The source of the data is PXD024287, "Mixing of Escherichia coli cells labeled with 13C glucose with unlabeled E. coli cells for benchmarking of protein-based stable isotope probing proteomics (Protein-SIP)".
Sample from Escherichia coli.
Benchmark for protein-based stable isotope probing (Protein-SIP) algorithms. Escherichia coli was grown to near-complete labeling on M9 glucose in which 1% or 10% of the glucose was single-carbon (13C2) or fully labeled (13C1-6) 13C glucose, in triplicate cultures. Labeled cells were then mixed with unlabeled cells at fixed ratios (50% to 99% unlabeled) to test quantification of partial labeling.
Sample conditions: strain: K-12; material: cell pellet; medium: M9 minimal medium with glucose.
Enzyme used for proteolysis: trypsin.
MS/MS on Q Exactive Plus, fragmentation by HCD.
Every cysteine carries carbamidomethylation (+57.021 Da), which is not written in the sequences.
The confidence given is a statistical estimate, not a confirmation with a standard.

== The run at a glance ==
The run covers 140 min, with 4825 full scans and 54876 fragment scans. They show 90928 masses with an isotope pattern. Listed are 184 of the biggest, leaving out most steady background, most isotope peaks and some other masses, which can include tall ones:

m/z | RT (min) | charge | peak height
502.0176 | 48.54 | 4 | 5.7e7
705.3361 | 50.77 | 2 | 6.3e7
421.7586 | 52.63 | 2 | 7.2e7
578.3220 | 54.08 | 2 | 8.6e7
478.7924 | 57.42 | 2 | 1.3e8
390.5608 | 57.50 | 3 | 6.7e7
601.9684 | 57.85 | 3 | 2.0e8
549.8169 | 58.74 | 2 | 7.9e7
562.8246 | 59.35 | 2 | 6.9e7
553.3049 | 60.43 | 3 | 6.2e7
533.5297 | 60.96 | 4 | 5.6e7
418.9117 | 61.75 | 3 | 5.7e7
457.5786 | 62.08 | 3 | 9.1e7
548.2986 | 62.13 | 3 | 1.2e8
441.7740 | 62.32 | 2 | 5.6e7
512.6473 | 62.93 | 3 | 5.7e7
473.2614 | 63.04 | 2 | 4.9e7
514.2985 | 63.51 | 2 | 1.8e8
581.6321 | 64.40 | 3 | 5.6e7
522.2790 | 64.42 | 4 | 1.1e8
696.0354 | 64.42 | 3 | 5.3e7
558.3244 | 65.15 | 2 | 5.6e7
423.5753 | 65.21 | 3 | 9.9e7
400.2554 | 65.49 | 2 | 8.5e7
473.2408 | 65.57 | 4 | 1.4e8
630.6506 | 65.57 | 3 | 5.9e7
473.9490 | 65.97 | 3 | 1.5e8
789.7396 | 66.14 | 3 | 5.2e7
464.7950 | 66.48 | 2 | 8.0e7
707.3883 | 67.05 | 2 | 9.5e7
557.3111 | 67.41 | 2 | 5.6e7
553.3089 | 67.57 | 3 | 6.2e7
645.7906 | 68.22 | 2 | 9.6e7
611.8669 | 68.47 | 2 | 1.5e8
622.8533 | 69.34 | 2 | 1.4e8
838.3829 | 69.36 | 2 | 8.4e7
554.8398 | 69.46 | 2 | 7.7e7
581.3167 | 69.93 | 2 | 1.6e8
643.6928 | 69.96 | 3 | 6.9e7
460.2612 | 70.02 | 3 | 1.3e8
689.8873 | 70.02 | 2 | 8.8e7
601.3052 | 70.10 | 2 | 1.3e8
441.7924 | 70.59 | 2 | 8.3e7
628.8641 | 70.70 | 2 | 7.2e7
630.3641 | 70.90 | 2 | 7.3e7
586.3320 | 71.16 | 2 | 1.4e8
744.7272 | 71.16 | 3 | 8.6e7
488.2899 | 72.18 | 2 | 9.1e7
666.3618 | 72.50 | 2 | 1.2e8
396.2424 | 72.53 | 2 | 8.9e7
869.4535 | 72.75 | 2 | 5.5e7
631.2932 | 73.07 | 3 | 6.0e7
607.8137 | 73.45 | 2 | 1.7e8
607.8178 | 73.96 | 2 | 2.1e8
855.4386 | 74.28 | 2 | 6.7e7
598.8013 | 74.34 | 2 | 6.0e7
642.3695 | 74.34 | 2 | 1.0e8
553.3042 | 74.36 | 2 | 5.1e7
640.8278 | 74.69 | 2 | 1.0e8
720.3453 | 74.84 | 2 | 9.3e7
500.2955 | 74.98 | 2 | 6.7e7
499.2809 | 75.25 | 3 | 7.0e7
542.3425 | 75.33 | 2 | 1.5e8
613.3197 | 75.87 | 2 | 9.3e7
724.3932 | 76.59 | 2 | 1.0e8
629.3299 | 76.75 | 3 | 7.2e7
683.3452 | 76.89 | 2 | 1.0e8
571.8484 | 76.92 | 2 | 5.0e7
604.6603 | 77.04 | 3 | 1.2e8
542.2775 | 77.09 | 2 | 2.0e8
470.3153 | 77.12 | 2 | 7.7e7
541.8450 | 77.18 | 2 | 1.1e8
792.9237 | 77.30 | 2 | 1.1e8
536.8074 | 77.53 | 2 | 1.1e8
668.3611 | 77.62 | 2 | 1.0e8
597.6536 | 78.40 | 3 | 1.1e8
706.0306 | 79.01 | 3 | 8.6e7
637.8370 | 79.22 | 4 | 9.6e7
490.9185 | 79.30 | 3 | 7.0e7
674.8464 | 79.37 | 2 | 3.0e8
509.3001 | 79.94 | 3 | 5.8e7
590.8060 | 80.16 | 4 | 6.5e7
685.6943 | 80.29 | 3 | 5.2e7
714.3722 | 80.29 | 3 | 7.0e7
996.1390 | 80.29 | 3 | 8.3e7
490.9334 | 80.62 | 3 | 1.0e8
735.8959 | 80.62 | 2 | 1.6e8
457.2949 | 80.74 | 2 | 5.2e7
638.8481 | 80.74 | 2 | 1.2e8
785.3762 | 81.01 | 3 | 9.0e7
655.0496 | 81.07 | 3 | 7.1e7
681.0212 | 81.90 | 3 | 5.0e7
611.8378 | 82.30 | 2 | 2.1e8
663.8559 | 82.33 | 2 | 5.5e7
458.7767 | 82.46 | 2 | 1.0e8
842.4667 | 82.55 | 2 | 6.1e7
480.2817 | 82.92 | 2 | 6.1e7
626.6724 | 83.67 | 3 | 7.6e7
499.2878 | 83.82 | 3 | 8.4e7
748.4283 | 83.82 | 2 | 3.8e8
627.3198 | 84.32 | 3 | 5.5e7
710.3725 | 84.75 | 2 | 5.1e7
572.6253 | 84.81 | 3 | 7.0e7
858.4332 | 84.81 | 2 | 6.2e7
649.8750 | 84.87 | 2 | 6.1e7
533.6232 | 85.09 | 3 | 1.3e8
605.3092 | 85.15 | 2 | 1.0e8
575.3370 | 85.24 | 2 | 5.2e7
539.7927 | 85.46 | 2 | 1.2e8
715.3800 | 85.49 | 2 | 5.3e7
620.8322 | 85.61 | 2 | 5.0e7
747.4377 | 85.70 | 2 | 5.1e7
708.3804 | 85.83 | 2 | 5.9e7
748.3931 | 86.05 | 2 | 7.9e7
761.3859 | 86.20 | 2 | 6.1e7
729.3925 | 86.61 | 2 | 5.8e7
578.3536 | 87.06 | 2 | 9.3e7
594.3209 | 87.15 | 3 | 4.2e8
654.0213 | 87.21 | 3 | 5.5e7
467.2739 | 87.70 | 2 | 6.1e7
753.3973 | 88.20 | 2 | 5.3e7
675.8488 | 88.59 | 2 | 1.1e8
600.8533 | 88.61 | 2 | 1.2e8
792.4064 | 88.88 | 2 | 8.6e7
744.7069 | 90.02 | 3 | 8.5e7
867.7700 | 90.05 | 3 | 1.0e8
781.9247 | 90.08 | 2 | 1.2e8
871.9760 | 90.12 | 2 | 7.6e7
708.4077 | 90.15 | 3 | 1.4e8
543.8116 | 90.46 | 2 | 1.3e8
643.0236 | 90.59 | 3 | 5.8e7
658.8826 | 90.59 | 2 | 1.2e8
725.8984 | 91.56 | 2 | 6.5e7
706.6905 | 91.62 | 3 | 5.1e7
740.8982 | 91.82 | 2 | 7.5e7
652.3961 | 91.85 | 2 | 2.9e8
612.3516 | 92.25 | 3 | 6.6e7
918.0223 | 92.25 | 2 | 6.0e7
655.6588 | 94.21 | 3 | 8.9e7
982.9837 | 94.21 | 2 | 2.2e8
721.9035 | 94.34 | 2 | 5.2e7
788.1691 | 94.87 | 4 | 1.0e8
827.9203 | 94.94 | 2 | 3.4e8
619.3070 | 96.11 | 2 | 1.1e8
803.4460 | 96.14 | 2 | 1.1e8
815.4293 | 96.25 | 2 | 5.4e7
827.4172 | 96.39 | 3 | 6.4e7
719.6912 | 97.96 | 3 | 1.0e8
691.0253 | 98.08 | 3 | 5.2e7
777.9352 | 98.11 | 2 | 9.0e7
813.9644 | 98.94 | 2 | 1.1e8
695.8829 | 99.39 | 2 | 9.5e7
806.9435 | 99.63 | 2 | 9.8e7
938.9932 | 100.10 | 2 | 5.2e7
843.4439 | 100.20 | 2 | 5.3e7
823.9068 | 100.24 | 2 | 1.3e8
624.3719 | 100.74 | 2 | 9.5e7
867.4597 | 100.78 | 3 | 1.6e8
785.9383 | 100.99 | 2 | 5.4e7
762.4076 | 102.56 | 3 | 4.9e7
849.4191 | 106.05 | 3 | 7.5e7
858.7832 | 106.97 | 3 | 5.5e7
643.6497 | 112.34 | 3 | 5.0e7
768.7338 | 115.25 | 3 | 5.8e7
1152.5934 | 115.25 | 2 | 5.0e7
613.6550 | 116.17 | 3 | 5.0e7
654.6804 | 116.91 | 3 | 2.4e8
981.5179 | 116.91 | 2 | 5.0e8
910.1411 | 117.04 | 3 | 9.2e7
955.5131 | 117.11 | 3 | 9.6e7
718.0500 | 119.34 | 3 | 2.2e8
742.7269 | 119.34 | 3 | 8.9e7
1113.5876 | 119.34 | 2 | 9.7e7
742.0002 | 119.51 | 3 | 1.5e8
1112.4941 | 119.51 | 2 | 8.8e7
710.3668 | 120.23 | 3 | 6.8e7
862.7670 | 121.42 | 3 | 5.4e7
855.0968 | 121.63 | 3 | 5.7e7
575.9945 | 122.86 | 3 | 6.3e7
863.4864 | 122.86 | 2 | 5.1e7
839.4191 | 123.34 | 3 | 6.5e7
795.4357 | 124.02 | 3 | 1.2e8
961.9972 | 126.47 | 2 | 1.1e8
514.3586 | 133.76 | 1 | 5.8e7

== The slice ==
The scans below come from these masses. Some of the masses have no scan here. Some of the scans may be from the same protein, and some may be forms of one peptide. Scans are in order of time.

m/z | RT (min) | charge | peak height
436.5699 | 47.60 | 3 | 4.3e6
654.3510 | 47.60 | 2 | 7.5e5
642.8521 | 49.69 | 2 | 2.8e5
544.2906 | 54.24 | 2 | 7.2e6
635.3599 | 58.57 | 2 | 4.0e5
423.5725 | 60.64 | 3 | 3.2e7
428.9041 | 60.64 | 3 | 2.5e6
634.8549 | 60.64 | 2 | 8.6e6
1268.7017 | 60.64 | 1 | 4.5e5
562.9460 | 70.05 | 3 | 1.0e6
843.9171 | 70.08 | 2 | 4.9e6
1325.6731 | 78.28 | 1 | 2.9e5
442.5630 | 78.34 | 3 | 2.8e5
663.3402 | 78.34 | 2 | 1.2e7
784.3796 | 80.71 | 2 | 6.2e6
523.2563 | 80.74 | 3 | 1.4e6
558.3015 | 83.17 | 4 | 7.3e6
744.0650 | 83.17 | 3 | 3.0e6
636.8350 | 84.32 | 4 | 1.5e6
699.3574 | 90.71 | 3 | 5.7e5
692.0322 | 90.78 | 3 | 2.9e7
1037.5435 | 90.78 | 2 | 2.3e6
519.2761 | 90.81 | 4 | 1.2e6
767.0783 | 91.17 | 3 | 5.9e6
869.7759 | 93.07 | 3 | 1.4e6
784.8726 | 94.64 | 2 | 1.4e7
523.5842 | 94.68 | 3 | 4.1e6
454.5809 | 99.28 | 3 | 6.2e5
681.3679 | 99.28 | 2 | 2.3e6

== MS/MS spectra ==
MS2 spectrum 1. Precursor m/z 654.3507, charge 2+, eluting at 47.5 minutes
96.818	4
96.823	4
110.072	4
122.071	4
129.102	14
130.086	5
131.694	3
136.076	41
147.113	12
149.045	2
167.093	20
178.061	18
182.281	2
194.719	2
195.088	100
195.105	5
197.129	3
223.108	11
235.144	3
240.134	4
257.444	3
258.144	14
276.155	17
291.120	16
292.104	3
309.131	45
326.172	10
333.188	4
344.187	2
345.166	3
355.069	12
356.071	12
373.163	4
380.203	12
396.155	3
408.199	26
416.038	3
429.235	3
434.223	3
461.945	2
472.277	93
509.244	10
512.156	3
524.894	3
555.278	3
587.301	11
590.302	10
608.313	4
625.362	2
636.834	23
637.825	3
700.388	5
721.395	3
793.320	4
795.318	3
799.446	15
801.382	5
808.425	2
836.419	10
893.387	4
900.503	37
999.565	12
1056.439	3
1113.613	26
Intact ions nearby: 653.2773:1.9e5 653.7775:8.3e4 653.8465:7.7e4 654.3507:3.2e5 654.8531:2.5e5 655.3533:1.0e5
Interpreted peaks: y_1 +K = 147.113, y_2 +E = 276.155, y_4 +PV = 472.277, y_5 +D = 587.301, y_6 +I = 700.388, y_7 +V = 799.446, y_8 +T = 900.503, y_9 +V = 999.565, y_10 +N = 1113.613, b_2 +GH = 195.088, b_3 +N = 309.131, b_4 +V = 408.199, b_5 +T = 509.244, b_6 +V = 608.313, b_7 +I = 721.395, b_8 +D = 836.419, y_1-H2O = 129.102, y_1-NH3 = 130.086, y_2-H2O = 258.144, b_3-H2O = 291.120, b_3-NH3 = 292.104, b_6-H2O = 590.302, a_2 = 167.093, a_4 = 380.203, a_8 = 808.425, int(PV) = 197.129, int(IDP) = 326.172, int(TVID) = 429.235, Imm-H = 110.072
First choice: GHNVTVIDPVEK 0.99
Source protein: Bifunctional aspartokinase/homoserine dehydrogenase 1 (thrA, P00561)

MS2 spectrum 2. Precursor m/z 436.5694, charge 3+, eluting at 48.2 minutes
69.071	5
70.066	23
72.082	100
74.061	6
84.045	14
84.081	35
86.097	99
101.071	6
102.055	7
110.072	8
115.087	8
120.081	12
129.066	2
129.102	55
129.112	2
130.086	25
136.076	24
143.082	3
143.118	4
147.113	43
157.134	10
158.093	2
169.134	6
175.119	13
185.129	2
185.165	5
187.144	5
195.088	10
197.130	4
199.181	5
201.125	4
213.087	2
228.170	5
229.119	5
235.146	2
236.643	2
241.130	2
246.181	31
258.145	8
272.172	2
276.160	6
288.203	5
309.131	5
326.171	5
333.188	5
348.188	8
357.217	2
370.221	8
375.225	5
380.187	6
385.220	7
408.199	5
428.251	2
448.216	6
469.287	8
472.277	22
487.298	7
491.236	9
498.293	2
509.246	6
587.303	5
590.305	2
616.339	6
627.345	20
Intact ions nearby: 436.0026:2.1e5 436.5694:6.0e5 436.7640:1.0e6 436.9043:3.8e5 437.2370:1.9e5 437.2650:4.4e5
Same neutral mass as scan 1, in a different charge state. Shared peaks include scan 1's b_2, b_3, b_4, b_5, y_1, y_2, y_4 and y_5.
Interpreted peaks: y_1 +K = 147.113, y_1++ = 74.061, y_2 +E = 276.160, y_3 +V = 375.225, y_4 +P = 472.277, y_4++ = 236.643, y_5 +D = 587.303, b_2 +GH = 195.088, b_3 +N = 309.131, b_4 +V = 408.199, b_5 +T = 509.246, y_1-H2O = 129.102, y_1-NH3 = 130.086, y_2-H2O = 258.145, y_3-H2O = 357.217, b_5-H2O = 491.236, b_6-H2O = 590.305, int(PV-CO) = 169.134, int(PV) = 197.130, int(VT) = 201.125, int(DP) = 213.087, int(ID) = 229.119, int(IDP) = 326.171, Imm-P = 70.066, Imm-V = 72.082, Imm-E-H2O = 84.045, Imm-K-NH3 = 84.081, Imm-L/I = 86.097, Imm-E = 102.055, Imm-H = 110.072
First choice: GHNVTVIDPVEK 0.99
Source protein: Bifunctional aspartokinase/homoserine dehydrogenase 1 (thrA, P00561)

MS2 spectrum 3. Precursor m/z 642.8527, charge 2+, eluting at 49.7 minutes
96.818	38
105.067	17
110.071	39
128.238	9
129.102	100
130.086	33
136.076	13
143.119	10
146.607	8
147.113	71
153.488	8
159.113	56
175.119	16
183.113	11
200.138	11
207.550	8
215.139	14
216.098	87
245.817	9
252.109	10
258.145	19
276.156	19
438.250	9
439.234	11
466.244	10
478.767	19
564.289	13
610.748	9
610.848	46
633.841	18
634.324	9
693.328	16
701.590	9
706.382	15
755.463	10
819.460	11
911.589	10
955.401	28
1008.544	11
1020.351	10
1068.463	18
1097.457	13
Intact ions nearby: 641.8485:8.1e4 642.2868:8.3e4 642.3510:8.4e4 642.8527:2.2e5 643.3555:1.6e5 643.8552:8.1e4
Interpreted peaks: y_1 +K = 147.113, y_2 +E = 276.156, y_6 = 706.382, y_7 +L = 819.460, y_8++ +H = 478.767, b_2 +IT = 215.139, b_4 +NH = 466.244, y_1-H2O = 129.102, y_1-NH3 = 130.086, y_2-H2O = 258.145, y_7-CH4SO = 755.463, Imm-H = 110.071
First choice: ITNHLVAM[Oxidation]IEK 0.99
Source protein: Bifunctional aspartokinase/homoserine dehydrogenase 1 (thrA, P00561)

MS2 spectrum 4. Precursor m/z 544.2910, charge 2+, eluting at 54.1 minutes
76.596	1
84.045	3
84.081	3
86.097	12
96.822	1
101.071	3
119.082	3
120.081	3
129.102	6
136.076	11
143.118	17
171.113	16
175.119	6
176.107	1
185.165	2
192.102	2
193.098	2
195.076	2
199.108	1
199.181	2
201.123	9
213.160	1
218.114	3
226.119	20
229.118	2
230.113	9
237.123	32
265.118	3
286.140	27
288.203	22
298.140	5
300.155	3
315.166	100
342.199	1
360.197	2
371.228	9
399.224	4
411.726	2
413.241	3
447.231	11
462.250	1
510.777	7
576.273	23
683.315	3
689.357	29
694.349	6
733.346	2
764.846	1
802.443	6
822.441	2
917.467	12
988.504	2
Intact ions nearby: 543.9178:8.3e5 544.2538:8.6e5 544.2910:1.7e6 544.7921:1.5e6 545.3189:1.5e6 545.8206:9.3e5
Interpreted peaks: y_1 +R = 175.119, y_3 +NA = 360.197, y_4 +S = 447.231, y_5 +E = 576.273, y_6 +L = 689.357, y_7 +I = 802.443, y_8 +D = 917.467, y_9 +A = 988.504, b_2 +VA = 171.113, b_3 +D = 286.140, b_4 +I = 399.224, a_2 = 143.118, a_4 = 371.228, int(ADI) = 300.155, int(DIL) = 342.199, int(ADIL) = 413.241, Imm-E-H2O = 84.045, Imm-L/I = 86.097
First choice: VADILESNAR 0.99
Source protein: Bifunctional aspartokinase/homoserine dehydrogenase 1 (thrA, P00561)

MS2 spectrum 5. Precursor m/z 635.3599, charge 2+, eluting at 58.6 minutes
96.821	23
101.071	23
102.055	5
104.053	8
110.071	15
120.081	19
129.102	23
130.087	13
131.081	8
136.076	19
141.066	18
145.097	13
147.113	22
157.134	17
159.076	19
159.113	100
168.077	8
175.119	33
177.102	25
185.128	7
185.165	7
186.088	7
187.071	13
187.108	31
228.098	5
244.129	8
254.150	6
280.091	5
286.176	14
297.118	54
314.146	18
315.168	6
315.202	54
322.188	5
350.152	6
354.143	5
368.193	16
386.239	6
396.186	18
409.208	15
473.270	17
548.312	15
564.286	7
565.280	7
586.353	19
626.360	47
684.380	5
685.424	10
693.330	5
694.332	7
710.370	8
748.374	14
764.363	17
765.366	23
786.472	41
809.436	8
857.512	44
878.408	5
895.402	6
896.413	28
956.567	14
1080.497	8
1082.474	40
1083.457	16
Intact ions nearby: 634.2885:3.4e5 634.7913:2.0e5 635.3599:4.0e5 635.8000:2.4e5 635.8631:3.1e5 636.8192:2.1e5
Interpreted peaks: y_1 +K = 147.113, y_3 +PA = 315.202, y_4 +A = 386.239, y_5 +S = 473.270, y_6 +L = 586.353, y_7 +V = 685.424, y_8 +T = 786.472, y_9 +A = 857.512, y_10 +V = 956.567, b_2 +QG = 186.088, b_3 +Q = 314.146, y_1-H2O = 129.102, y_1-NH3 = 130.087, b_2-H2O = 168.077, b_3-NH3 = 297.118, b_4-NH3 = 396.186, a_1 = 101.071, precursor-H2O++ = 626.360
First choice: QGQVATVLSAPAK 0.99
Source protein: Bifunctional aspartokinase/homoserine dehydrogenase 1 (thrA, P00561)

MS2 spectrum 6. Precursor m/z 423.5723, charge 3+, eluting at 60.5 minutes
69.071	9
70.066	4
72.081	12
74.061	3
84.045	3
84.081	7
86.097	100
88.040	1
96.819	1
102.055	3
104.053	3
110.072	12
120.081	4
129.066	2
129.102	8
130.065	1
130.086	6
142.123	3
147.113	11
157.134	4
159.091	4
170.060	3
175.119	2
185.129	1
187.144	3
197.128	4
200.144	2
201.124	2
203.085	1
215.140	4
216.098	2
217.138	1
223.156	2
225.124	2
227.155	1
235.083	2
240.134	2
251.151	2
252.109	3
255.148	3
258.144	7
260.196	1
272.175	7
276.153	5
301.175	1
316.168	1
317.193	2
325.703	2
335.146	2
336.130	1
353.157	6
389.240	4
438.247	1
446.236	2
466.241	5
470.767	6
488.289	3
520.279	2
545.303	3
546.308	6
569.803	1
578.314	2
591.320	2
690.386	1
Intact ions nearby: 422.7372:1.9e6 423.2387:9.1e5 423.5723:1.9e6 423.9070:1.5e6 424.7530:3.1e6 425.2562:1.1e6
Relative to scan 3, the neutral mass is about 16.00 Da lighter. Recurring here: that scan's b_2, b_4, y_1 and y_2. Shifted by that mass, divided by the ion's charge: that scan's y_6 to 690.386, y_8++ to 470.767.
Interpreted peaks: y_1 +K = 147.113, y_1++ = 74.061, y_2 +E = 276.153, y_3 +I = 389.240, y_4 +M = 520.279, y_5 +A = 591.320, y_6 +V = 690.386, y_8++ +HL = 470.767, y_10++ +TN = 578.314, b_2 +IT = 215.140, b_4 +NH = 466.241, y_1-H2O = 129.102, y_1-NH3 = 130.086, y_2-H2O = 258.144, y_10-NH3++ = 569.803, b_2-H2O = 197.128, a_2 = 187.144, a_4 = 438.247, int(AM) = 203.085, int(TN) = 216.098, int(HL-CO) = 223.156, int(HL) = 251.151, int(NH) = 252.109, int(AMI) = 316.168, int(TNH-H2O) = 335.146, int(TNH) = 353.157, Imm-V = 72.081, Imm-E-H2O = 84.045, Imm-K-NH3 = 84.081, Imm-L/I = 86.097, Imm-E = 102.055, Imm-M = 104.053, Imm-H = 110.072
First choice: ITNHLVAMIEK 0.99
Source protein: Bifunctional aspartokinase/homoserine dehydrogenase 1 (thrA, P00561)

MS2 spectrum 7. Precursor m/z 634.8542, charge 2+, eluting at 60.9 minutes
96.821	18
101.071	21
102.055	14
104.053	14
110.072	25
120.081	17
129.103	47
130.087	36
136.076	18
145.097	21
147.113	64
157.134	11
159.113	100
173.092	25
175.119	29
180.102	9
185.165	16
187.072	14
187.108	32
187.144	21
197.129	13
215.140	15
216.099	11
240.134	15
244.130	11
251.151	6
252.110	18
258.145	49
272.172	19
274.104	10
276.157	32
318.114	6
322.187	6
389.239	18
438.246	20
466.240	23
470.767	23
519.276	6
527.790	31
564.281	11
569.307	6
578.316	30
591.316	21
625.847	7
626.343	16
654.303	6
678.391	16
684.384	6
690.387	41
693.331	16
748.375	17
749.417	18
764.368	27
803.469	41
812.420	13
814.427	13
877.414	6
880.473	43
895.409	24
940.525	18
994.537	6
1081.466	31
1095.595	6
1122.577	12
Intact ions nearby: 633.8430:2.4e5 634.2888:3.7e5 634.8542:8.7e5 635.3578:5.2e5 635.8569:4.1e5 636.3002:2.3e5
Same neutral mass as scan 6, in a different charge state and at about the same time. Shared peaks include scan 6's b_4, y_1, y_2, y_3, y_5, y_6, y_8++ and y_10++.
Interpreted peaks: y_1 +K = 147.113, y_2 +E = 276.157, y_3 +I = 389.239, y_5 +AM = 591.316, y_6 +V = 690.387, y_7 +L = 803.469, y_8 +H = 940.525, y_8++ = 470.767, y_9++ +N = 527.790, y_10++ +T = 578.316, b_2 +IT = 215.140, b_4 +NH = 466.240, b_6 +LV = 678.391, b_7 +A = 749.417, b_8 +M = 880.473, y_1-H2O = 129.103, y_1-NH3 = 130.087, y_2-H2O = 258.145, y_9-NH3++ = 519.276, y_10-H2O++ = 569.307, b_2-H2O = 197.129, a_2 = 187.144, a_4 = 438.246, precursor-H2O++ = 625.847, precursor-NH3++ = 626.343, int(TN) = 216.099, int(HL) = 251.151, int(NH) = 252.110, Imm-E = 102.055, Imm-M = 104.053, Imm-H = 110.072
First choice: ITNHLVAMIEK 0.99
Source protein: Bifunctional aspartokinase/homoserine dehydrogenase 1 (thrA, P00561)

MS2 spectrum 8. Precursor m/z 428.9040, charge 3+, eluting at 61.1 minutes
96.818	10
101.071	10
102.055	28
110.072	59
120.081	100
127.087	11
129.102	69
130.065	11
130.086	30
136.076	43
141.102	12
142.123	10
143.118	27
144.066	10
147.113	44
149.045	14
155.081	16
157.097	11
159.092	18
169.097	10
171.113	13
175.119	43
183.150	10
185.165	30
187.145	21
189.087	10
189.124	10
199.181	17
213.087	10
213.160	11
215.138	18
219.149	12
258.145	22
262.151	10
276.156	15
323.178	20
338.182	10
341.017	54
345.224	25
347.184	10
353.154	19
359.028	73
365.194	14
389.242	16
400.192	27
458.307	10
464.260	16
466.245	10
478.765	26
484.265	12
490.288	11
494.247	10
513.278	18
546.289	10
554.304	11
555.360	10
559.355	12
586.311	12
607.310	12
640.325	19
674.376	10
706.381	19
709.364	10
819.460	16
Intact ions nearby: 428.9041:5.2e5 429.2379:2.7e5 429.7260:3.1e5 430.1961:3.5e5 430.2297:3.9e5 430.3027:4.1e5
The same neutral mass as scan 3, at another charge, but 11 min later. Shared peaks include scan 3's b_2, b_4, y_1, y_2, y_6, y_7 and y_8++.
Interpreted peaks: y_1 +K = 147.113, y_2 +E = 276.156, y_3 +I = 389.242, y_5 +AM[Oxidation] = 607.310, y_6 +V = 706.381, y_7 +L = 819.460, y_8++ +H = 478.765, y_10++ +TN = 586.311, b_2 +IT = 215.138, b_4 +NH = 466.245, y_1-H2O = 129.102, y_1-NH3 = 130.086, y_2-H2O = 258.145, a_2 = 187.145, int(TNH) = 353.154, int(NHL) = 365.194, int(NHLV) = 464.260, Imm-E = 102.055, Imm-H = 110.072
First choice: ITNHLVAM[Oxidation]IEK 0.99
Source protein: Bifunctional aspartokinase/homoserine dehydrogenase 1 (thrA, P00561)

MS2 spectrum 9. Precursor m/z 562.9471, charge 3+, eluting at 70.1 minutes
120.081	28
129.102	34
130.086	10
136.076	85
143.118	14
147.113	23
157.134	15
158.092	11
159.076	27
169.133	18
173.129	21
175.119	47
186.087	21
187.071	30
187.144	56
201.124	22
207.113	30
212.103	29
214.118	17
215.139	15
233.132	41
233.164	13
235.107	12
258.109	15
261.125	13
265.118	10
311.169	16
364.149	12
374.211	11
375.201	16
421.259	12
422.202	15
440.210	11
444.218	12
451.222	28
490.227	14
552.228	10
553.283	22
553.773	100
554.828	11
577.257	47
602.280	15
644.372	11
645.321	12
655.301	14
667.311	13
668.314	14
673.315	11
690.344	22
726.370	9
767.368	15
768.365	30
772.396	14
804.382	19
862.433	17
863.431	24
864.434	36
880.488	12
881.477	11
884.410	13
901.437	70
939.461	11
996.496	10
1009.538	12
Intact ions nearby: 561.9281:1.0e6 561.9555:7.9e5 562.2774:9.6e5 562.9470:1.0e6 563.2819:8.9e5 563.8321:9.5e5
Interpreted peaks: y_1 +R = 175.119, y_3 +AE = 375.201, y_4 +D = 490.227, y_5 +S = 577.257, y_6 +I = 690.344, y_7 +N = 804.382, y_8 +P = 901.437, y_8++ = 451.222, b_2 +TI = 215.139, b_6 = 602.280, b_7 +A = 673.315, y_1-NH3 = 158.092, y_8-NH3 = 884.410, b_7-H2O = 655.301, a_2 = 187.144, a_7 = 645.321
First choice: TISGQDALPNISDAER 0.99
Source protein: Bifunctional aspartokinase/homoserine dehydrogenase 1 (thrA, P00561)

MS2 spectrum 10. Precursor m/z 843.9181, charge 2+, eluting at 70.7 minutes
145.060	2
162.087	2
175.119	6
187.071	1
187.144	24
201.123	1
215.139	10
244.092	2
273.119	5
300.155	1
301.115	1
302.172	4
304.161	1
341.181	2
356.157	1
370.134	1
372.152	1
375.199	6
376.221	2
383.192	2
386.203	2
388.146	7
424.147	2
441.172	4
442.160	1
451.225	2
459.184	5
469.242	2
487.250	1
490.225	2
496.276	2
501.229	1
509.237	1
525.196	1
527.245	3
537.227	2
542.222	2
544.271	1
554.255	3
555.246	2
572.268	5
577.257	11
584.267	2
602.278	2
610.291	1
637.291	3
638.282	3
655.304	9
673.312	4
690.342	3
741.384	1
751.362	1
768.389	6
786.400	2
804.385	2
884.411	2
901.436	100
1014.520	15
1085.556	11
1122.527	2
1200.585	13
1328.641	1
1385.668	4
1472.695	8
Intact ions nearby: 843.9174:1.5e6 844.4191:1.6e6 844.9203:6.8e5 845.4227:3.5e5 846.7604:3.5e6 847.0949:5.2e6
The same neutral mass as scan 9, in a different charge state. Shared peaks include that scan's y_1, y_3, y_4, y_5, y_6, y_7, y_8 and y_8++.
Interpreted peaks: y_1 +R = 175.119, y_2 +E = 304.161, y_3 +A = 375.199, y_4 +D = 490.225, y_5 +S = 577.257, y_6 +I = 690.342, y_7 +N = 804.385, y_8 +P = 901.436, y_8++ = 451.225, y_9 +L = 1014.520, y_10 +A = 1085.556, y_11 +D = 1200.585, y_12 +Q = 1328.641, y_13 +G = 1385.668, y_14 +S = 1472.695, b_2 +TI = 215.139, b_3 +S = 302.172, b_5 +GQ = 487.250, b_6 +D = 602.278, b_7 +A = 673.312, b_8 +L = 786.400, y_8-NH3 = 884.411, b_4-H2O = 341.181, b_5-H2O = 469.242, b_6-H2O = 584.267, b_7-H2O = 655.304, b_8-H2O = 768.389, a_2 = 187.144, int(SG) = 145.060, int(DA) = 187.071, int(IS) = 201.123, int(QD) = 244.092, int(SGQ) = 273.119, int(DAL) = 300.155, int(GQD) = 301.115, int(GQDA) = 372.152, int(ISGQ) = 386.203, int(SGQD) = 388.146, int(PNISD) = 527.245
First choice: TISGQDALPNISDAER 0.99
Source protein: Bifunctional aspartokinase/homoserine dehydrogenase 1 (thrA, P00561)

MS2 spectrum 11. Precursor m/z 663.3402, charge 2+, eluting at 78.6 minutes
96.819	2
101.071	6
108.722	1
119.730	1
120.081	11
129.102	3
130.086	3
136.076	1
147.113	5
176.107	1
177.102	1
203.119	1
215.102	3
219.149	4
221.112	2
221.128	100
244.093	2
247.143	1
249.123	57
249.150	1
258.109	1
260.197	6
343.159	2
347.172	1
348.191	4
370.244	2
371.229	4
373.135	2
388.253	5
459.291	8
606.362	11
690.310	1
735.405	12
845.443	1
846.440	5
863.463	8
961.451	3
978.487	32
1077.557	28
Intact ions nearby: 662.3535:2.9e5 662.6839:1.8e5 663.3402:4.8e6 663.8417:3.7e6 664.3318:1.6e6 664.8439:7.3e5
Interpreted peaks: y_1 +K = 147.113, y_2 +I = 260.197, y_3 +Q = 388.253, y_4 +A = 459.291, y_5 +F = 606.362, y_6 +E = 735.405, y_7 +Q = 863.463, y_8 +D = 978.487, y_9 +V = 1077.557, b_2 +TF = 249.123, b_3 +V = 348.191, y_1-H2O = 129.102, y_1-NH3 = 130.086, y_3-H2O = 370.244, y_3-NH3 = 371.229, y_7-H2O = 845.443, y_7-NH3 = 846.440, y_8-NH3 = 961.451, a_2 = 221.128, int(VD) = 215.102, int(FV-CO) = 219.149, int(DQ) = 244.093, int(FV) = 247.143, int(QE) = 258.109, int(VDQ) = 343.159, int(FAQ) = 347.172, int(DQE) = 373.135, Imm-Q = 101.071, Imm-F = 120.081
First choice: TFVDQEFAQIK 0.99
Source protein: Bifunctional aspartokinase/homoserine dehydrogenase 1 (thrA, P00561)

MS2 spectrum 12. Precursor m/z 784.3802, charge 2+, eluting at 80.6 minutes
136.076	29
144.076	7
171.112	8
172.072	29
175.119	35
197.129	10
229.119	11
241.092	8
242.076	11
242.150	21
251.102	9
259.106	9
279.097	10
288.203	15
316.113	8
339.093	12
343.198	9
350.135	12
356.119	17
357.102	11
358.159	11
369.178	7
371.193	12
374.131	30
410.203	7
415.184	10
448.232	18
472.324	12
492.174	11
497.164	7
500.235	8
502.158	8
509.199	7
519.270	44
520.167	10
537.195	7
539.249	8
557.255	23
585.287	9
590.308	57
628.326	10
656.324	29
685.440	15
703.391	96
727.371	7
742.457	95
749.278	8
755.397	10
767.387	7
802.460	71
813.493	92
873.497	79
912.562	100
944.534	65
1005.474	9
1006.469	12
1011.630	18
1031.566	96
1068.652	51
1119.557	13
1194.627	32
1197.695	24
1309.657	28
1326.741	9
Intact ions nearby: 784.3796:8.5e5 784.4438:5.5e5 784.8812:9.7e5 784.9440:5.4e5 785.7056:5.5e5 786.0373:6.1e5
Interpreted peaks: y_1 +R = 175.119, y_2 +L = 288.203, y_3 +C = 448.232, y_4 +A = 519.270, y_5 +A = 590.308, y_6 +L = 703.391, y_7 +V = 802.460, y_8 +A = 873.497, y_9 +A = 944.534, y_10 +S = 1031.566, y_11 +Y = 1194.627, y_12 +D = 1309.657, b_2 +NG = 172.072, b_3 +S = 259.106, b_4 +D = 374.131, b_5 +Y = 537.195, b_3-H2O = 241.092, b_3-NH3 = 242.076, b_4-H2O = 356.119, b_4-NH3 = 357.102, b_5-NH3 = 520.167, b_8-NH3 = 749.278, a_2 = 144.076, a_5 = 509.199, int(AV) = 171.112, int(AAV) = 242.150, int(YS) = 251.102, int(DY) = 279.097, Imm-Y = 136.076
First choice: NGSDYSAAVLAACLR 0.99
Source protein: Bifunctional aspartokinase/homoserine dehydrogenase 1 (thrA, P00561)

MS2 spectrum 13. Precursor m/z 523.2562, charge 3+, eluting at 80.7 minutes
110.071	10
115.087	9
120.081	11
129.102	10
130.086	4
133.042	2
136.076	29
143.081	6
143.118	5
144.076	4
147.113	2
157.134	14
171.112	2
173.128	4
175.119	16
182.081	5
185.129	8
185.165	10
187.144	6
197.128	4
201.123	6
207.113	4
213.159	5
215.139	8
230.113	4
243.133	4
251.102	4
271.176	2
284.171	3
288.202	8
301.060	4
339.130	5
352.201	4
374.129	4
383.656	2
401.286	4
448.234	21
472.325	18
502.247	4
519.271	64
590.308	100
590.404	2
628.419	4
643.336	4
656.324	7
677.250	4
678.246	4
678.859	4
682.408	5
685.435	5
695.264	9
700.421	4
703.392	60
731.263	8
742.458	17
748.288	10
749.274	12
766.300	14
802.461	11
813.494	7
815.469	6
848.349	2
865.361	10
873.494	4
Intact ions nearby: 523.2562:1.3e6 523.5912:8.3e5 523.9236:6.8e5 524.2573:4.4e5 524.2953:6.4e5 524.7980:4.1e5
The same neutral mass as scan 12, in a different charge state and at about the same time. Recurring here: scan 12's y_1, y_2, y_3, y_4, y_5, y_6, y_7 and y_8.
Interpreted peaks: y_1 +R = 175.119, y_2 +L = 288.202, y_3 +C = 448.234, y_4 +A = 519.271, y_5 +A = 590.308, y_6 +L = 703.392, y_6++ = 352.201, y_7 +V = 802.461, y_8 +A = 873.494, b_4 = 374.129, b_7 +YSA = 695.264, b_8 +A = 766.300, b_9 +V = 865.361, y_2-NH3 = 271.176, y_4-NH3 = 502.247, b_7-H2O = 677.250, b_8-H2O = 748.288, b_8-NH3 = 749.274, b_9-NH3 = 848.349, a_2 = 144.076, int(AA-CO) = 115.087, int(AA) = 143.081, int(AV-CO) = 143.118, int(LA-CO) = 157.134, int(AV) = 171.112, int(LA) = 185.129, int(VL-CO) = 185.165, int(VL) = 213.159, int(SAA) = 230.113, int(YS) = 251.102, Imm-C(cam) = 133.042, Imm-Y = 136.076
First choice: NGSDYSAAVLAACLR 0.99
Source protein: Bifunctional aspartokinase/homoserine dehydrogenase 1 (thrA, P00561)

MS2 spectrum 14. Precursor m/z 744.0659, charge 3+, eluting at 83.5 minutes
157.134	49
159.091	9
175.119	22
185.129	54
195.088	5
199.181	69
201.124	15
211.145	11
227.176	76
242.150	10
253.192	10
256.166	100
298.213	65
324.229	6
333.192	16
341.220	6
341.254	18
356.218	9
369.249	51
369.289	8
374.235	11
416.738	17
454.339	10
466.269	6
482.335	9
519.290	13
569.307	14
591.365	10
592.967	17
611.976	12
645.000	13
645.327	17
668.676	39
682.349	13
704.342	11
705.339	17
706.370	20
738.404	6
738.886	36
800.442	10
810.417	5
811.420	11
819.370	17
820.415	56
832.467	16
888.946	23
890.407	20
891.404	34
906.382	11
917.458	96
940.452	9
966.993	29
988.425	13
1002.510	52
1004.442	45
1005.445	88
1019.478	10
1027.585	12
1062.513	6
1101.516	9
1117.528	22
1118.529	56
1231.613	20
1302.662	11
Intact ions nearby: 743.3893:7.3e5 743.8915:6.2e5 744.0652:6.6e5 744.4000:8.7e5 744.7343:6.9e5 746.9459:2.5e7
Interpreted peaks: y_1 +R = 175.119, y_7 = 832.467, y_7++ = 416.738, y_12++ = 682.349, y_13++ +L = 738.886, y_14++ +Y = 820.415, y_15++ +H = 888.946, y_16++ +G = 917.458, y_17++ +V = 966.993, y_17+++ = 645.000, y_18++ +A = 1002.510, y_18+++ = 668.676, y_19+++ +L = 706.370, b_2 +LL = 227.176, b_3 +A = 298.213, b_6 +VGH = 591.365, y_14-H2O++ = 811.420, a_2 = 199.181, int(LAVG) = 341.220
First choice: LLAVGHYLESTVDIAESTRR 0.99
Source protein: Bifunctional aspartokinase/homoserine dehydrogenase 1 (thrA, P00561)

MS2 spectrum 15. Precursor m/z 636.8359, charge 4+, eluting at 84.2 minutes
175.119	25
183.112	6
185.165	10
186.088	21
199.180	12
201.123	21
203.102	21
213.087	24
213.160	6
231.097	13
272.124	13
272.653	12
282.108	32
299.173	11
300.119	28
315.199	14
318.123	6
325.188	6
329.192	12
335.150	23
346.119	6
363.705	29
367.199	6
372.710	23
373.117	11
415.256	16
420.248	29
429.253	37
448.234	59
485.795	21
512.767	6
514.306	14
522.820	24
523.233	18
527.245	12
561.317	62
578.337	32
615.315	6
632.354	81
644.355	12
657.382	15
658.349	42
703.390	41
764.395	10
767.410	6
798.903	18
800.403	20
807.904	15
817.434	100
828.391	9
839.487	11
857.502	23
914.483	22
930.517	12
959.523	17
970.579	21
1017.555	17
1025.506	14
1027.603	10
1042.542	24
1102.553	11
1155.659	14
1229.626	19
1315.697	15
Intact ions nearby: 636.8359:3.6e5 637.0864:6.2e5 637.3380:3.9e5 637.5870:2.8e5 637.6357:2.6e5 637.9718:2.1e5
Interpreted peaks: y_1 +R = 175.119, y_2 +C = 335.150, y_3 +I = 448.234, y_4 +L = 561.317, y_5 +A = 632.354, y_6 +A = 703.390, y_7 +N = 817.434, y_8 +I = 930.517, y_9 +S = 1017.555, y_11 +PD = 1229.626, y_11++ = 615.315, b_5++ = 272.653, b_6 +I = 657.382, b_6++ = 329.192, b_7++ +S = 372.710, b_8 +L = 857.502, b_8++ = 429.253, b_9 +L = 970.579, b_9++ = 485.795, b_10 +G = 1027.603, b_10++ = 514.306, b_11 +Q = 1155.659, b_11++ = 578.337, b_12 +C = 1315.697, b_12++ = 658.349, b_14++ +PD = 764.395, b_15++ +S = 807.904, y_2-NH3 = 318.123, y_7-NH3 = 800.403, b_7-H2O++ = 363.705, b_8-H2O = 839.487, b_8-H2O++ = 420.248, b_15-H2O++ = 798.903, int(IS-H2O) = 183.112, int(VL-CO) = 185.165, int(GQ) = 186.088, int(IS) = 201.123, int(PD) = 213.087, int(VL) = 213.160, int(PDS-H2O) = 282.108, int(LGQ) = 299.173, int(PDS) = 300.119, int(GQC) = 346.119, int(CPD) = 373.117, int(PDSIN) = 527.245
First choice: HVLHGISLLGQCPDSINAALICR 0.99
Source protein: Bifunctional aspartokinase/homoserine dehydrogenase 1 (thrA, P00561)

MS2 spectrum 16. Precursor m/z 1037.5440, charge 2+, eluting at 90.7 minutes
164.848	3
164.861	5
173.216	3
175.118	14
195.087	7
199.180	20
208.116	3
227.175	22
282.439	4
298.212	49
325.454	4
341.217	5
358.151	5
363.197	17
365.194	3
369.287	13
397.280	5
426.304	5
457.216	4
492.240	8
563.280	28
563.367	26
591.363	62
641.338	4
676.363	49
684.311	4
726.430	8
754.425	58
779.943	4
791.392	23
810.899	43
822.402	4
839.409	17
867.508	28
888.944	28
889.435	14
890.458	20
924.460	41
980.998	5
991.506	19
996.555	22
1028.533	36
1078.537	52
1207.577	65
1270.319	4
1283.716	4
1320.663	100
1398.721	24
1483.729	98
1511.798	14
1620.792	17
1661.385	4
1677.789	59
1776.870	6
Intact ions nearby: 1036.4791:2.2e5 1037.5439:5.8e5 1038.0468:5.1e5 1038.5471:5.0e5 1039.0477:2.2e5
Compared with scan 14, the neutral mass is about 156.10 Da lighter. Shared peaks include scan 14's b_2, b_3, b_6 and y_1. Shifted by that mass, divided by the ion's charge: that scan's y_7 to 676.363 (y_6 here), y_15++ to 810.899 (y_14++ here), y_16++ to 839.409 (y_15++ here), y_17++ to 888.944 (y_16++ here), y_18++ to 924.460 (y_17++ here).
Interpreted peaks: y_1 +R = 175.118, y_3 +ST = 363.197, y_4 +E = 492.240, y_5 +A = 563.280, y_6 +I = 676.363, y_7 +D = 791.392, y_8 +V = 890.458, y_9 +T = 991.506, y_10 +S = 1078.537, y_11 +E = 1207.577, y_12 +L = 1320.663, y_13 +Y = 1483.729, y_14 +H = 1620.792, y_14++ = 810.899, y_15 +G = 1677.789, y_15++ = 839.409, y_16 +V = 1776.870, y_16++ = 888.944, y_17++ +A = 924.460, y_18++ +L = 980.998, b_2 +LL = 227.175, b_3 +A = 298.212, b_4 +V = 397.280, b_6 +GH = 591.363, b_7 +Y = 754.425, b_8 +L = 867.508, b_9 +E = 996.555, b_12 +STV = 1283.716, b_13 +D = 1398.721, b_14 +I = 1511.798, a_2 = 199.180, a_4 = 369.287, a_6 = 563.367, a_7 = 726.430, precursor-H2O++ = 1028.533, int(GH) = 195.087, int(LAVG) = 341.217, int(GHY) = 358.151, int(AVGH) = 365.194, int(VGHY) = 457.216
First choice: LLAVGHYLESTVDIAESTR 0.99
Source protein: Bifunctional aspartokinase/homoserine dehydrogenase 1 (thrA, P00561)

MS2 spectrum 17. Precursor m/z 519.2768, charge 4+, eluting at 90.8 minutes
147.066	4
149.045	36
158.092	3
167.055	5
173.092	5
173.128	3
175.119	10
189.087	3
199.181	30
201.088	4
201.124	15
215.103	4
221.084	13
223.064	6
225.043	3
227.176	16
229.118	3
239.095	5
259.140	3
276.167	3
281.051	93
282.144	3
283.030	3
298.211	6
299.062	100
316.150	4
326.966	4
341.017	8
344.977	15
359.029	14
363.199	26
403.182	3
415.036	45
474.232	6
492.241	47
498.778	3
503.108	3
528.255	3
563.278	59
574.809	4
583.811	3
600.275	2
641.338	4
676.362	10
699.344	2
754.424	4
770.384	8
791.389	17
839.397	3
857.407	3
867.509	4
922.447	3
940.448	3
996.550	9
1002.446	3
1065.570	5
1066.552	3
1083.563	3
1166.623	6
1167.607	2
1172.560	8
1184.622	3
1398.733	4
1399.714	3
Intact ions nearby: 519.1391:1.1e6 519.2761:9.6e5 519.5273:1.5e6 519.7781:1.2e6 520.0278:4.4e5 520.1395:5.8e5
Same neutral mass as scan 16, at another charge and at about the same time. Shared peaks include scan 16's b_9, b_13, y_1, y_3, y_4, y_5, y_6 and y_7.
Interpreted peaks: y_1 +R = 175.119, y_2 +T = 276.167, y_3 +S = 363.199, y_4 +E = 492.241, y_5 +A = 563.278, y_5++ = 282.144, y_6 +I = 676.362, y_7 +D = 791.389, b_2 +LL = 227.176, b_3 +A = 298.211, b_7 = 754.424, b_8 +L = 867.509, b_9 +E = 996.550, b_9++ = 498.778, b_11 +ST = 1184.622, b_13 +VD = 1398.733, y_1-NH3 = 158.092, y_2-NH3 = 259.140, y_4-H2O = 474.232, b_10-H2O = 1065.570, b_11-H2O = 1166.623, b_11-H2O++ = 583.811, a_2 = 199.181, int(TVD) = 316.150, int(STVD) = 403.182
First choice: LLAVGHYLESTVDIAESTR 0.99
Source protein: Bifunctional aspartokinase/homoserine dehydrogenase 1 (thrA, P00561)

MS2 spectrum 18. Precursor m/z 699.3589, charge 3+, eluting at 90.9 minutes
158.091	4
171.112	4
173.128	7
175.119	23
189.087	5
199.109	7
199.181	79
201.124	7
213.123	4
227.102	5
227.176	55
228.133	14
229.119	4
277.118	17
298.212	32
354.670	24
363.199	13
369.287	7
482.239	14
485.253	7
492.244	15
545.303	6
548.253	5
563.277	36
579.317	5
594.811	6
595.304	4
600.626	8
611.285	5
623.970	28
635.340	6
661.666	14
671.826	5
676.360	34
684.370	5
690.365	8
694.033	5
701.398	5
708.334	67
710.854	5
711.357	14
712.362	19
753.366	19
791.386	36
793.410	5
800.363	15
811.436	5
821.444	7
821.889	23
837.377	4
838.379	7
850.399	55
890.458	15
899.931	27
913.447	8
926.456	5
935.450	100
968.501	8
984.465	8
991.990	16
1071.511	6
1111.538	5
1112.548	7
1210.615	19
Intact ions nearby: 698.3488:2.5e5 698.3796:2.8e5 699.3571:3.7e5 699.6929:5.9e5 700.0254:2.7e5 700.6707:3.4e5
Relative to scan 17, this peptide measures about 21.98 Da heavier. Recurring here: that scan's b_2, b_3, y_1, y_3, y_4, y_5, y_6 and y_7.
Interpreted peaks: y_1 +R = 175.119, y_3 +ST = 363.199, y_4 +E = 492.244, y_5 +A = 563.277, y_6 +I = 676.360, y_7 +D = 791.386, y_8 +V = 890.458, y_12++ = 671.826, y_13++ +Y = 753.366, y_14++ +H = 821.889, y_15++ +G = 850.399, y_16++ +V = 899.931, y_17++ +A = 935.450, y_17+++ = 623.970, y_18++ +L = 991.990, y_18+++ = 661.666, b_2 +LL = 227.176, b_3 +A = 298.212, b_13++ = 710.854, y_1-NH3 = 158.091, y_17-H2O++ = 926.456, b_11-H2O++ = 594.811, a_2 = 199.181, int(AV) = 171.112, int(TV-CO) = 173.128, int(ST) = 189.087, int(TV) = 201.124, int(AVG) = 228.133, int(DI) = 229.119
First choice: LLAVGHYLESTVDIAESTR and a sodium ion in place of a proton (+21.982 Da), position not fixed by the fragments 0.90
Source protein: Bifunctional aspartokinase/homoserine dehydrogenase 1 (thrA, P00561)

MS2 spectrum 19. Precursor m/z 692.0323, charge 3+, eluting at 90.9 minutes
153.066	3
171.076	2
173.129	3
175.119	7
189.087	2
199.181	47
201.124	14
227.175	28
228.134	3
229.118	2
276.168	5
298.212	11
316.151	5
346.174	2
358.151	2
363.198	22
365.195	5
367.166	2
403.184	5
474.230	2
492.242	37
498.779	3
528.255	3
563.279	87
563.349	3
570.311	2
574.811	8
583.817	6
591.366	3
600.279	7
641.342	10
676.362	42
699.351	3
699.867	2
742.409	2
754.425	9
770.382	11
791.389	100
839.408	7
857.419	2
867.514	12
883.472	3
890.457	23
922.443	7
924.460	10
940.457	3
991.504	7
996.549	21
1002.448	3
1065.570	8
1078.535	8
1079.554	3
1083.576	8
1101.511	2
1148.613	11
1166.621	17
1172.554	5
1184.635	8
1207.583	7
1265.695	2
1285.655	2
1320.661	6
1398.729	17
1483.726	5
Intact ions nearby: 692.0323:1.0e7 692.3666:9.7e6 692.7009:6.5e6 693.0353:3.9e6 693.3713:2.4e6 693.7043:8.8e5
The same neutral mass as scan 16, at another charge and at about the same time. Shared peaks include that scan's y_8, y_9, y_10, y_11, y_12, y_13, y_15++ and y_17++.
Interpreted peaks: y_1 +R = 175.119, y_2 +T = 276.168, y_3 +S = 363.198, y_4 +E = 492.242, y_5 +A = 563.279, y_6 +I = 676.362, y_7 +D = 791.389, y_8 +V = 890.457, y_9 +T = 991.504, y_10 +S = 1078.535, y_11 +E = 1207.583, y_12 +L = 1320.661, y_13 +Y = 1483.726, y_15++ +GH = 839.408, y_17++ +AV = 924.460, b_2 +LL = 227.175, b_3 +A = 298.212, b_6 +VGH = 591.366, b_7 +Y = 754.425, b_8 +L = 867.514, b_9 +E = 996.549, b_9++ = 498.779, b_10 +S = 1083.576, b_11 +T = 1184.635, b_13 +VD = 1398.729, b_13++ = 699.867, y_3-NH3 = 346.174, y_4-H2O = 474.230, b_10-H2O = 1065.570, b_11-H2O = 1166.621, b_11-H2O++ = 583.817, b_12-H2O = 1265.695, a_2 = 199.181, int(ST-H2O) = 171.076, int(TV-CO) = 173.129, int(ST) = 189.087, int(TV) = 201.124, int(AVG) = 228.134, int(DI) = 229.118, int(TVD) = 316.151, int(GHY) = 358.151, int(AVGH) = 365.195, int(STVD) = 403.184
First choice: LLAVGHYLESTVDIAESTR 0.99
Source protein: Bifunctional aspartokinase/homoserine dehydrogenase 1 (thrA, P00561)

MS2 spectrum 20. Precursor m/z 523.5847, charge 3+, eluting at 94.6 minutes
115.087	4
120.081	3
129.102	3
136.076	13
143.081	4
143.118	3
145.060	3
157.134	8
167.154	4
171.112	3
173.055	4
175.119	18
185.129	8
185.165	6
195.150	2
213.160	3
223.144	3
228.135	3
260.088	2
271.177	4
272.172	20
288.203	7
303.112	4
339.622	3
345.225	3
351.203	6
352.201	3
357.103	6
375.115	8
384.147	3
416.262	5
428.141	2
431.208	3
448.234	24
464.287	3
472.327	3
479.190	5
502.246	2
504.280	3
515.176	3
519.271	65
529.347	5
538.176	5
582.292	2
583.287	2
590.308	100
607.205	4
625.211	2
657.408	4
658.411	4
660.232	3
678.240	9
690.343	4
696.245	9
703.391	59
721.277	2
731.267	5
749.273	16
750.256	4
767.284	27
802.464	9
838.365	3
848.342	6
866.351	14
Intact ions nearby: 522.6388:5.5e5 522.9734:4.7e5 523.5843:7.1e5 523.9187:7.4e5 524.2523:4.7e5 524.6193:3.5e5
Compared with scan 13, the neutral mass is about 0.99 Da heavier. The peaks in common include scan 13's y_1, y_2, y_3, y_4, y_5, y_6, y_6++ and y_7. Moved by the same mass: that scan's b_4 to 375.115, b_7 to 696.245, b_8 to 767.284, b_9 to 866.351.
Interpreted peaks: y_1 +R = 175.119, y_2 +L = 288.203, y_3 +C = 448.234, y_4 +A = 519.271, y_5 +A = 590.308, y_6 +L = 703.391, y_6++ = 352.201, y_7 +V = 802.464, b_2 +N[Deamidated]G = 173.055, b_3 +S = 260.088, b_4 +D = 375.115, b_5 +Y = 538.176, b_6 +S = 625.211, b_7 +A = 696.245, b_8 +A = 767.284, b_9 +V = 866.351, y_2-NH3 = 271.177, y_3-NH3 = 431.208, y_4-NH3 = 502.246, b_4-H2O = 357.103, b_6-H2O = 607.205, b_7-H2O = 678.240, b_8-H2O = 749.273, b_8-NH3 = 750.256, b_9-H2O = 848.342, a_2 = 145.060, int(AA-CO) = 115.087, int(AA) = 143.081, int(AV-CO) = 143.118, int(LA-CO) = 157.134, int(AV) = 171.112, int(LA) = 185.129, int(VL-CO) = 185.165, int(VL) = 213.160, int(AAC) = 303.112, Imm-Y = 136.076
First choice: N[Deamidated]GSDYSAAVLAACLR 0.99
Source protein: Bifunctional aspartokinase/homoserine dehydrogenase 1 (thrA, P00561)

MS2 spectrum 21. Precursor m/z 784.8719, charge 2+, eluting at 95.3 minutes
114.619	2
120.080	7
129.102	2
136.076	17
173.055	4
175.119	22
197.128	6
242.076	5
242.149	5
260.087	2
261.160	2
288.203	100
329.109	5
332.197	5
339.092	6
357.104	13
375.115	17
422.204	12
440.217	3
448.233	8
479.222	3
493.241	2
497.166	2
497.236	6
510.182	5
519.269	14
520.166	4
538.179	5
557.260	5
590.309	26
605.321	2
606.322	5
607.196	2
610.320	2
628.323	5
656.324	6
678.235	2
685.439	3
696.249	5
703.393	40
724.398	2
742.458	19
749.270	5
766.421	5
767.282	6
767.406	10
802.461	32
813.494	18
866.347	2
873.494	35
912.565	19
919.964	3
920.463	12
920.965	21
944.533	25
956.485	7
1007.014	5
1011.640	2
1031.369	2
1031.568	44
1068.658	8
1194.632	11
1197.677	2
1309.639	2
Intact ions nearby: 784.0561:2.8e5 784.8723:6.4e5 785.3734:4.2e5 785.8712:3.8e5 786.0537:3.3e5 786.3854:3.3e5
Same neutral mass as scan 20, in a different charge state. Shared peaks include scan 20's b_9, y_1, y_2, y_3, y_4, y_5, y_6 and y_7.
Interpreted peaks: y_1 +R = 175.119, y_2 +L = 288.203, y_3 +C = 448.233, y_4 +A = 519.269, y_5 +A = 590.309, y_6 +L = 703.393, y_7 +V = 802.461, y_8 +A = 873.494, y_9 +A = 944.533, y_10 +S = 1031.568, y_11 +Y = 1194.632, y_12 +D = 1309.639, b_2 +N[Deamidated]G = 173.055, b_3 +S = 260.087, b_4 +D = 375.115, b_5 +Y = 538.179, b_7 +SA = 696.249, b_8 +A = 767.282, b_9 +V = 866.347, b_3-H2O = 242.076, b_4-H2O = 357.104, b_5-H2O = 520.166, b_6-H2O = 607.196, b_7-H2O = 678.235, b_8-H2O = 749.270, a_5 = 510.182, int(AAV) = 242.149, Imm-Y = 136.076
First choice: N[Deamidated]GSDYSAAVLAACLR 0.99
Source protein: Bifunctional aspartokinase/homoserine dehydrogenase 1 (thrA, P00561)

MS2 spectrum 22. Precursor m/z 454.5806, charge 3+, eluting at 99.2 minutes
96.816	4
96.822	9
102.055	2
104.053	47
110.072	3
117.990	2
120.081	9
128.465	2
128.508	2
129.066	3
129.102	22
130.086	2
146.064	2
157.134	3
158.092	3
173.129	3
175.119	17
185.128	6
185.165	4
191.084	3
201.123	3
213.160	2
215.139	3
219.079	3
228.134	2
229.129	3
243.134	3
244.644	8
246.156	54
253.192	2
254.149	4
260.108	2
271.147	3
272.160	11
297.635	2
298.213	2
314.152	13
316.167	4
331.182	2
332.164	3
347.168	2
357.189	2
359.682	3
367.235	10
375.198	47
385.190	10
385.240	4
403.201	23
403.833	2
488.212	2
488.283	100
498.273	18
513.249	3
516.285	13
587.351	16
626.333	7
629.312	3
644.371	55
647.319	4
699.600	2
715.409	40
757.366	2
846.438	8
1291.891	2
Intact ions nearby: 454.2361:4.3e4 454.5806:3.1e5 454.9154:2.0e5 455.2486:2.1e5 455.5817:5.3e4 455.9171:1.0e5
Interpreted peaks: y_1 +R = 175.119, y_2 +A = 246.156, y_3 +E = 375.198, y_4 +L = 488.283, y_4++ = 244.644, y_5 +V = 587.351, y_6 +G = 644.371, y_7 +A = 715.409, b_2 +MS = 219.079, b_3 +I = 332.164, b_4 +A = 403.201, b_5 +I = 516.285, b_6 +M = 647.319, y_1-NH3 = 158.092, y_2-NH3 = 229.129, y_3-H2O = 357.189, b_3-H2O = 314.152, b_4-H2O = 385.190, b_5-H2O = 498.273, b_6-H2O = 629.312, b_8-H2O = 757.366, a_2 = 191.084, int(AG) = 129.066, int(IA-CO) = 157.134, int(SI-CO) = 173.129, int(IA) = 185.128, int(VL-CO) = 185.165, int(SI) = 201.123, int(VL) = 213.160, int(LE-CO) = 215.139, int(AGV) = 228.134, int(LE) = 243.134, int(SIA-H2O) = 254.149, int(MAG) = 260.108, int(SIA) = 272.160, int(IAI) = 298.213, int(AIM) = 316.167, Imm-E = 102.055, Imm-M = 104.053
First choice: MSIAIMAGVLEAR 0.99
Source protein: Bifunctional aspartokinase/homoserine dehydrogenase 1 (thrA, P00561)

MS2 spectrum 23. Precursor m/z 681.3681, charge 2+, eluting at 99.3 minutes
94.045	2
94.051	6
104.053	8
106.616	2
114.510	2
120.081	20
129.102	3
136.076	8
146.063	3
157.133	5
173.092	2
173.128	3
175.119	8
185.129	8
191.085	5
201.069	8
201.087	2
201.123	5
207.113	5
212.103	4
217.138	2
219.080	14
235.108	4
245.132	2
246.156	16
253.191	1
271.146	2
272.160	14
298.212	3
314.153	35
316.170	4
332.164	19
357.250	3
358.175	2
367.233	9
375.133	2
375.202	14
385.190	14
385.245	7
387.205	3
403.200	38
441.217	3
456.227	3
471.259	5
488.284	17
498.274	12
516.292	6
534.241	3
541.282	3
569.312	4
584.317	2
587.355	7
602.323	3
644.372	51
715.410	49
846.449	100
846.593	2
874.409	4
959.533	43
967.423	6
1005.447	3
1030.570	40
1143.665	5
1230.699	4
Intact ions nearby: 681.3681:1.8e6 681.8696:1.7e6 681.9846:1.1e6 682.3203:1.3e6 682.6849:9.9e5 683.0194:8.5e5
The same neutral mass as scan 22, in a different charge state and at about the same time. Shared peaks include that scan's b_4, y_1, y_2, y_3, y_4, y_5, y_6 and y_7.
Interpreted peaks: y_1 +R = 175.119, y_2 +A = 246.156, y_3 +E = 375.202, y_4 +L = 488.284, y_5 +V = 587.355, y_6 +G = 644.372, y_7 +A = 715.410, y_8 +M = 846.449, y_9 +I = 959.533, y_10 +A = 1030.570, y_11 +I = 1143.665, b_2 +MS = 219.080, b_3 +I = 332.164, b_4 +A = 403.200, y_3-NH3 = 358.175, y_4-NH3 = 471.259, b_2-H2O = 201.069, b_3-H2O = 314.153, b_4-H2O = 385.190, b_5-H2O = 498.274, a_2 = 191.085, int(IA-CO) = 157.133, int(EA-CO) = 173.092, int(SI-CO) = 173.128, int(IA) = 185.129, int(EA) = 201.087, int(SI) = 201.123, int(IM-CO) = 217.138, int(IM) = 245.132, int(SIA) = 272.160, int(IAI) = 298.212, int(AIM) = 316.170, int(SIAI) = 385.245, int(AIMA) = 387.205, Imm-M = 104.053
First choice: MSIAIMAGVLEAR 0.99
Source protein: Bifunctional aspartokinase/homoserine dehydrogenase 1 (thrA, P00561)

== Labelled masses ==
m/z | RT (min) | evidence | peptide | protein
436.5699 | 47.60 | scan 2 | GHNVTVIDPVEK | thrA
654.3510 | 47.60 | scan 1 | GHNVTVIDPVEK | thrA
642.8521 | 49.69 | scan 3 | ITNHLVAM[Oxidation]IEK | thrA
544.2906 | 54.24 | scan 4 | VADILESNAR | thrA
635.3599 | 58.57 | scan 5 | QGQVATVLSAPAK | thrA
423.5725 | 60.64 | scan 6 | ITNHLVAMIEK | thrA
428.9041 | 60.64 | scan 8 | ITNHLVAM[Oxidation]IEK | thrA
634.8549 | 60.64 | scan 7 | ITNHLVAMIEK | thrA
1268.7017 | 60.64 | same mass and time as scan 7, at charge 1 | ITNHLVAMIEK | thrA
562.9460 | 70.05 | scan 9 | TISGQDALPNISDAER | thrA
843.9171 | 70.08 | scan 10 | TISGQDALPNISDAER | thrA
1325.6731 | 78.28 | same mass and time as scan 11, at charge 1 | TFVDQEFAQIK | thrA
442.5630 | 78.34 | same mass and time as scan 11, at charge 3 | TFVDQEFAQIK | thrA
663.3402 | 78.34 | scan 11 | TFVDQEFAQIK | thrA
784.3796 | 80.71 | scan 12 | NGSDYSAAVLAACLR | thrA
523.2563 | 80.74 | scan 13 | NGSDYSAAVLAACLR | thrA
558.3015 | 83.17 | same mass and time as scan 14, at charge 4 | LLAVGHYLESTVDIAESTRR | thrA
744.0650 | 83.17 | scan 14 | LLAVGHYLESTVDIAESTRR | thrA
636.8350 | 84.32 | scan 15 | HVLHGISLLGQCPDSINAALICR | thrA
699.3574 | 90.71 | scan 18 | LLAVGHYLESTVDIAESTR with a sodium ion in place of a proton (+21.982 Da) (unlocalised) | thrA
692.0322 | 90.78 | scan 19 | LLAVGHYLESTVDIAESTR | thrA
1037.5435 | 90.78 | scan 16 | LLAVGHYLESTVDIAESTR | thrA
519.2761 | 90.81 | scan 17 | LLAVGHYLESTVDIAESTR | thrA
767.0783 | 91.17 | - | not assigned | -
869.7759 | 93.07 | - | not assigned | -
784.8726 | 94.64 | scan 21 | N[Deamidated]GSDYSAAVLAACLR | thrA
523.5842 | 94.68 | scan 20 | N[Deamidated]GSDYSAAVLAACLR | thrA
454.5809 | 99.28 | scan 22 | MSIAIMAGVLEAR | thrA
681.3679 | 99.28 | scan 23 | MSIAIMAGVLEAR | thrA

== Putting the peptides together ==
- Scans 1, 2, 3, 4, 5, 6, 7, 8, 9, 10, 11, 12, 13, 14, 15, 16, 17, 18, 19, 20, 21, 22 and 23: 11 peptides of Bifunctional aspartokinase/homoserine dehydrogenase 1 (thrA, P00561). These scans cover residues 20-69, 92-125, 129-173 and 205-219 of its 820 residues.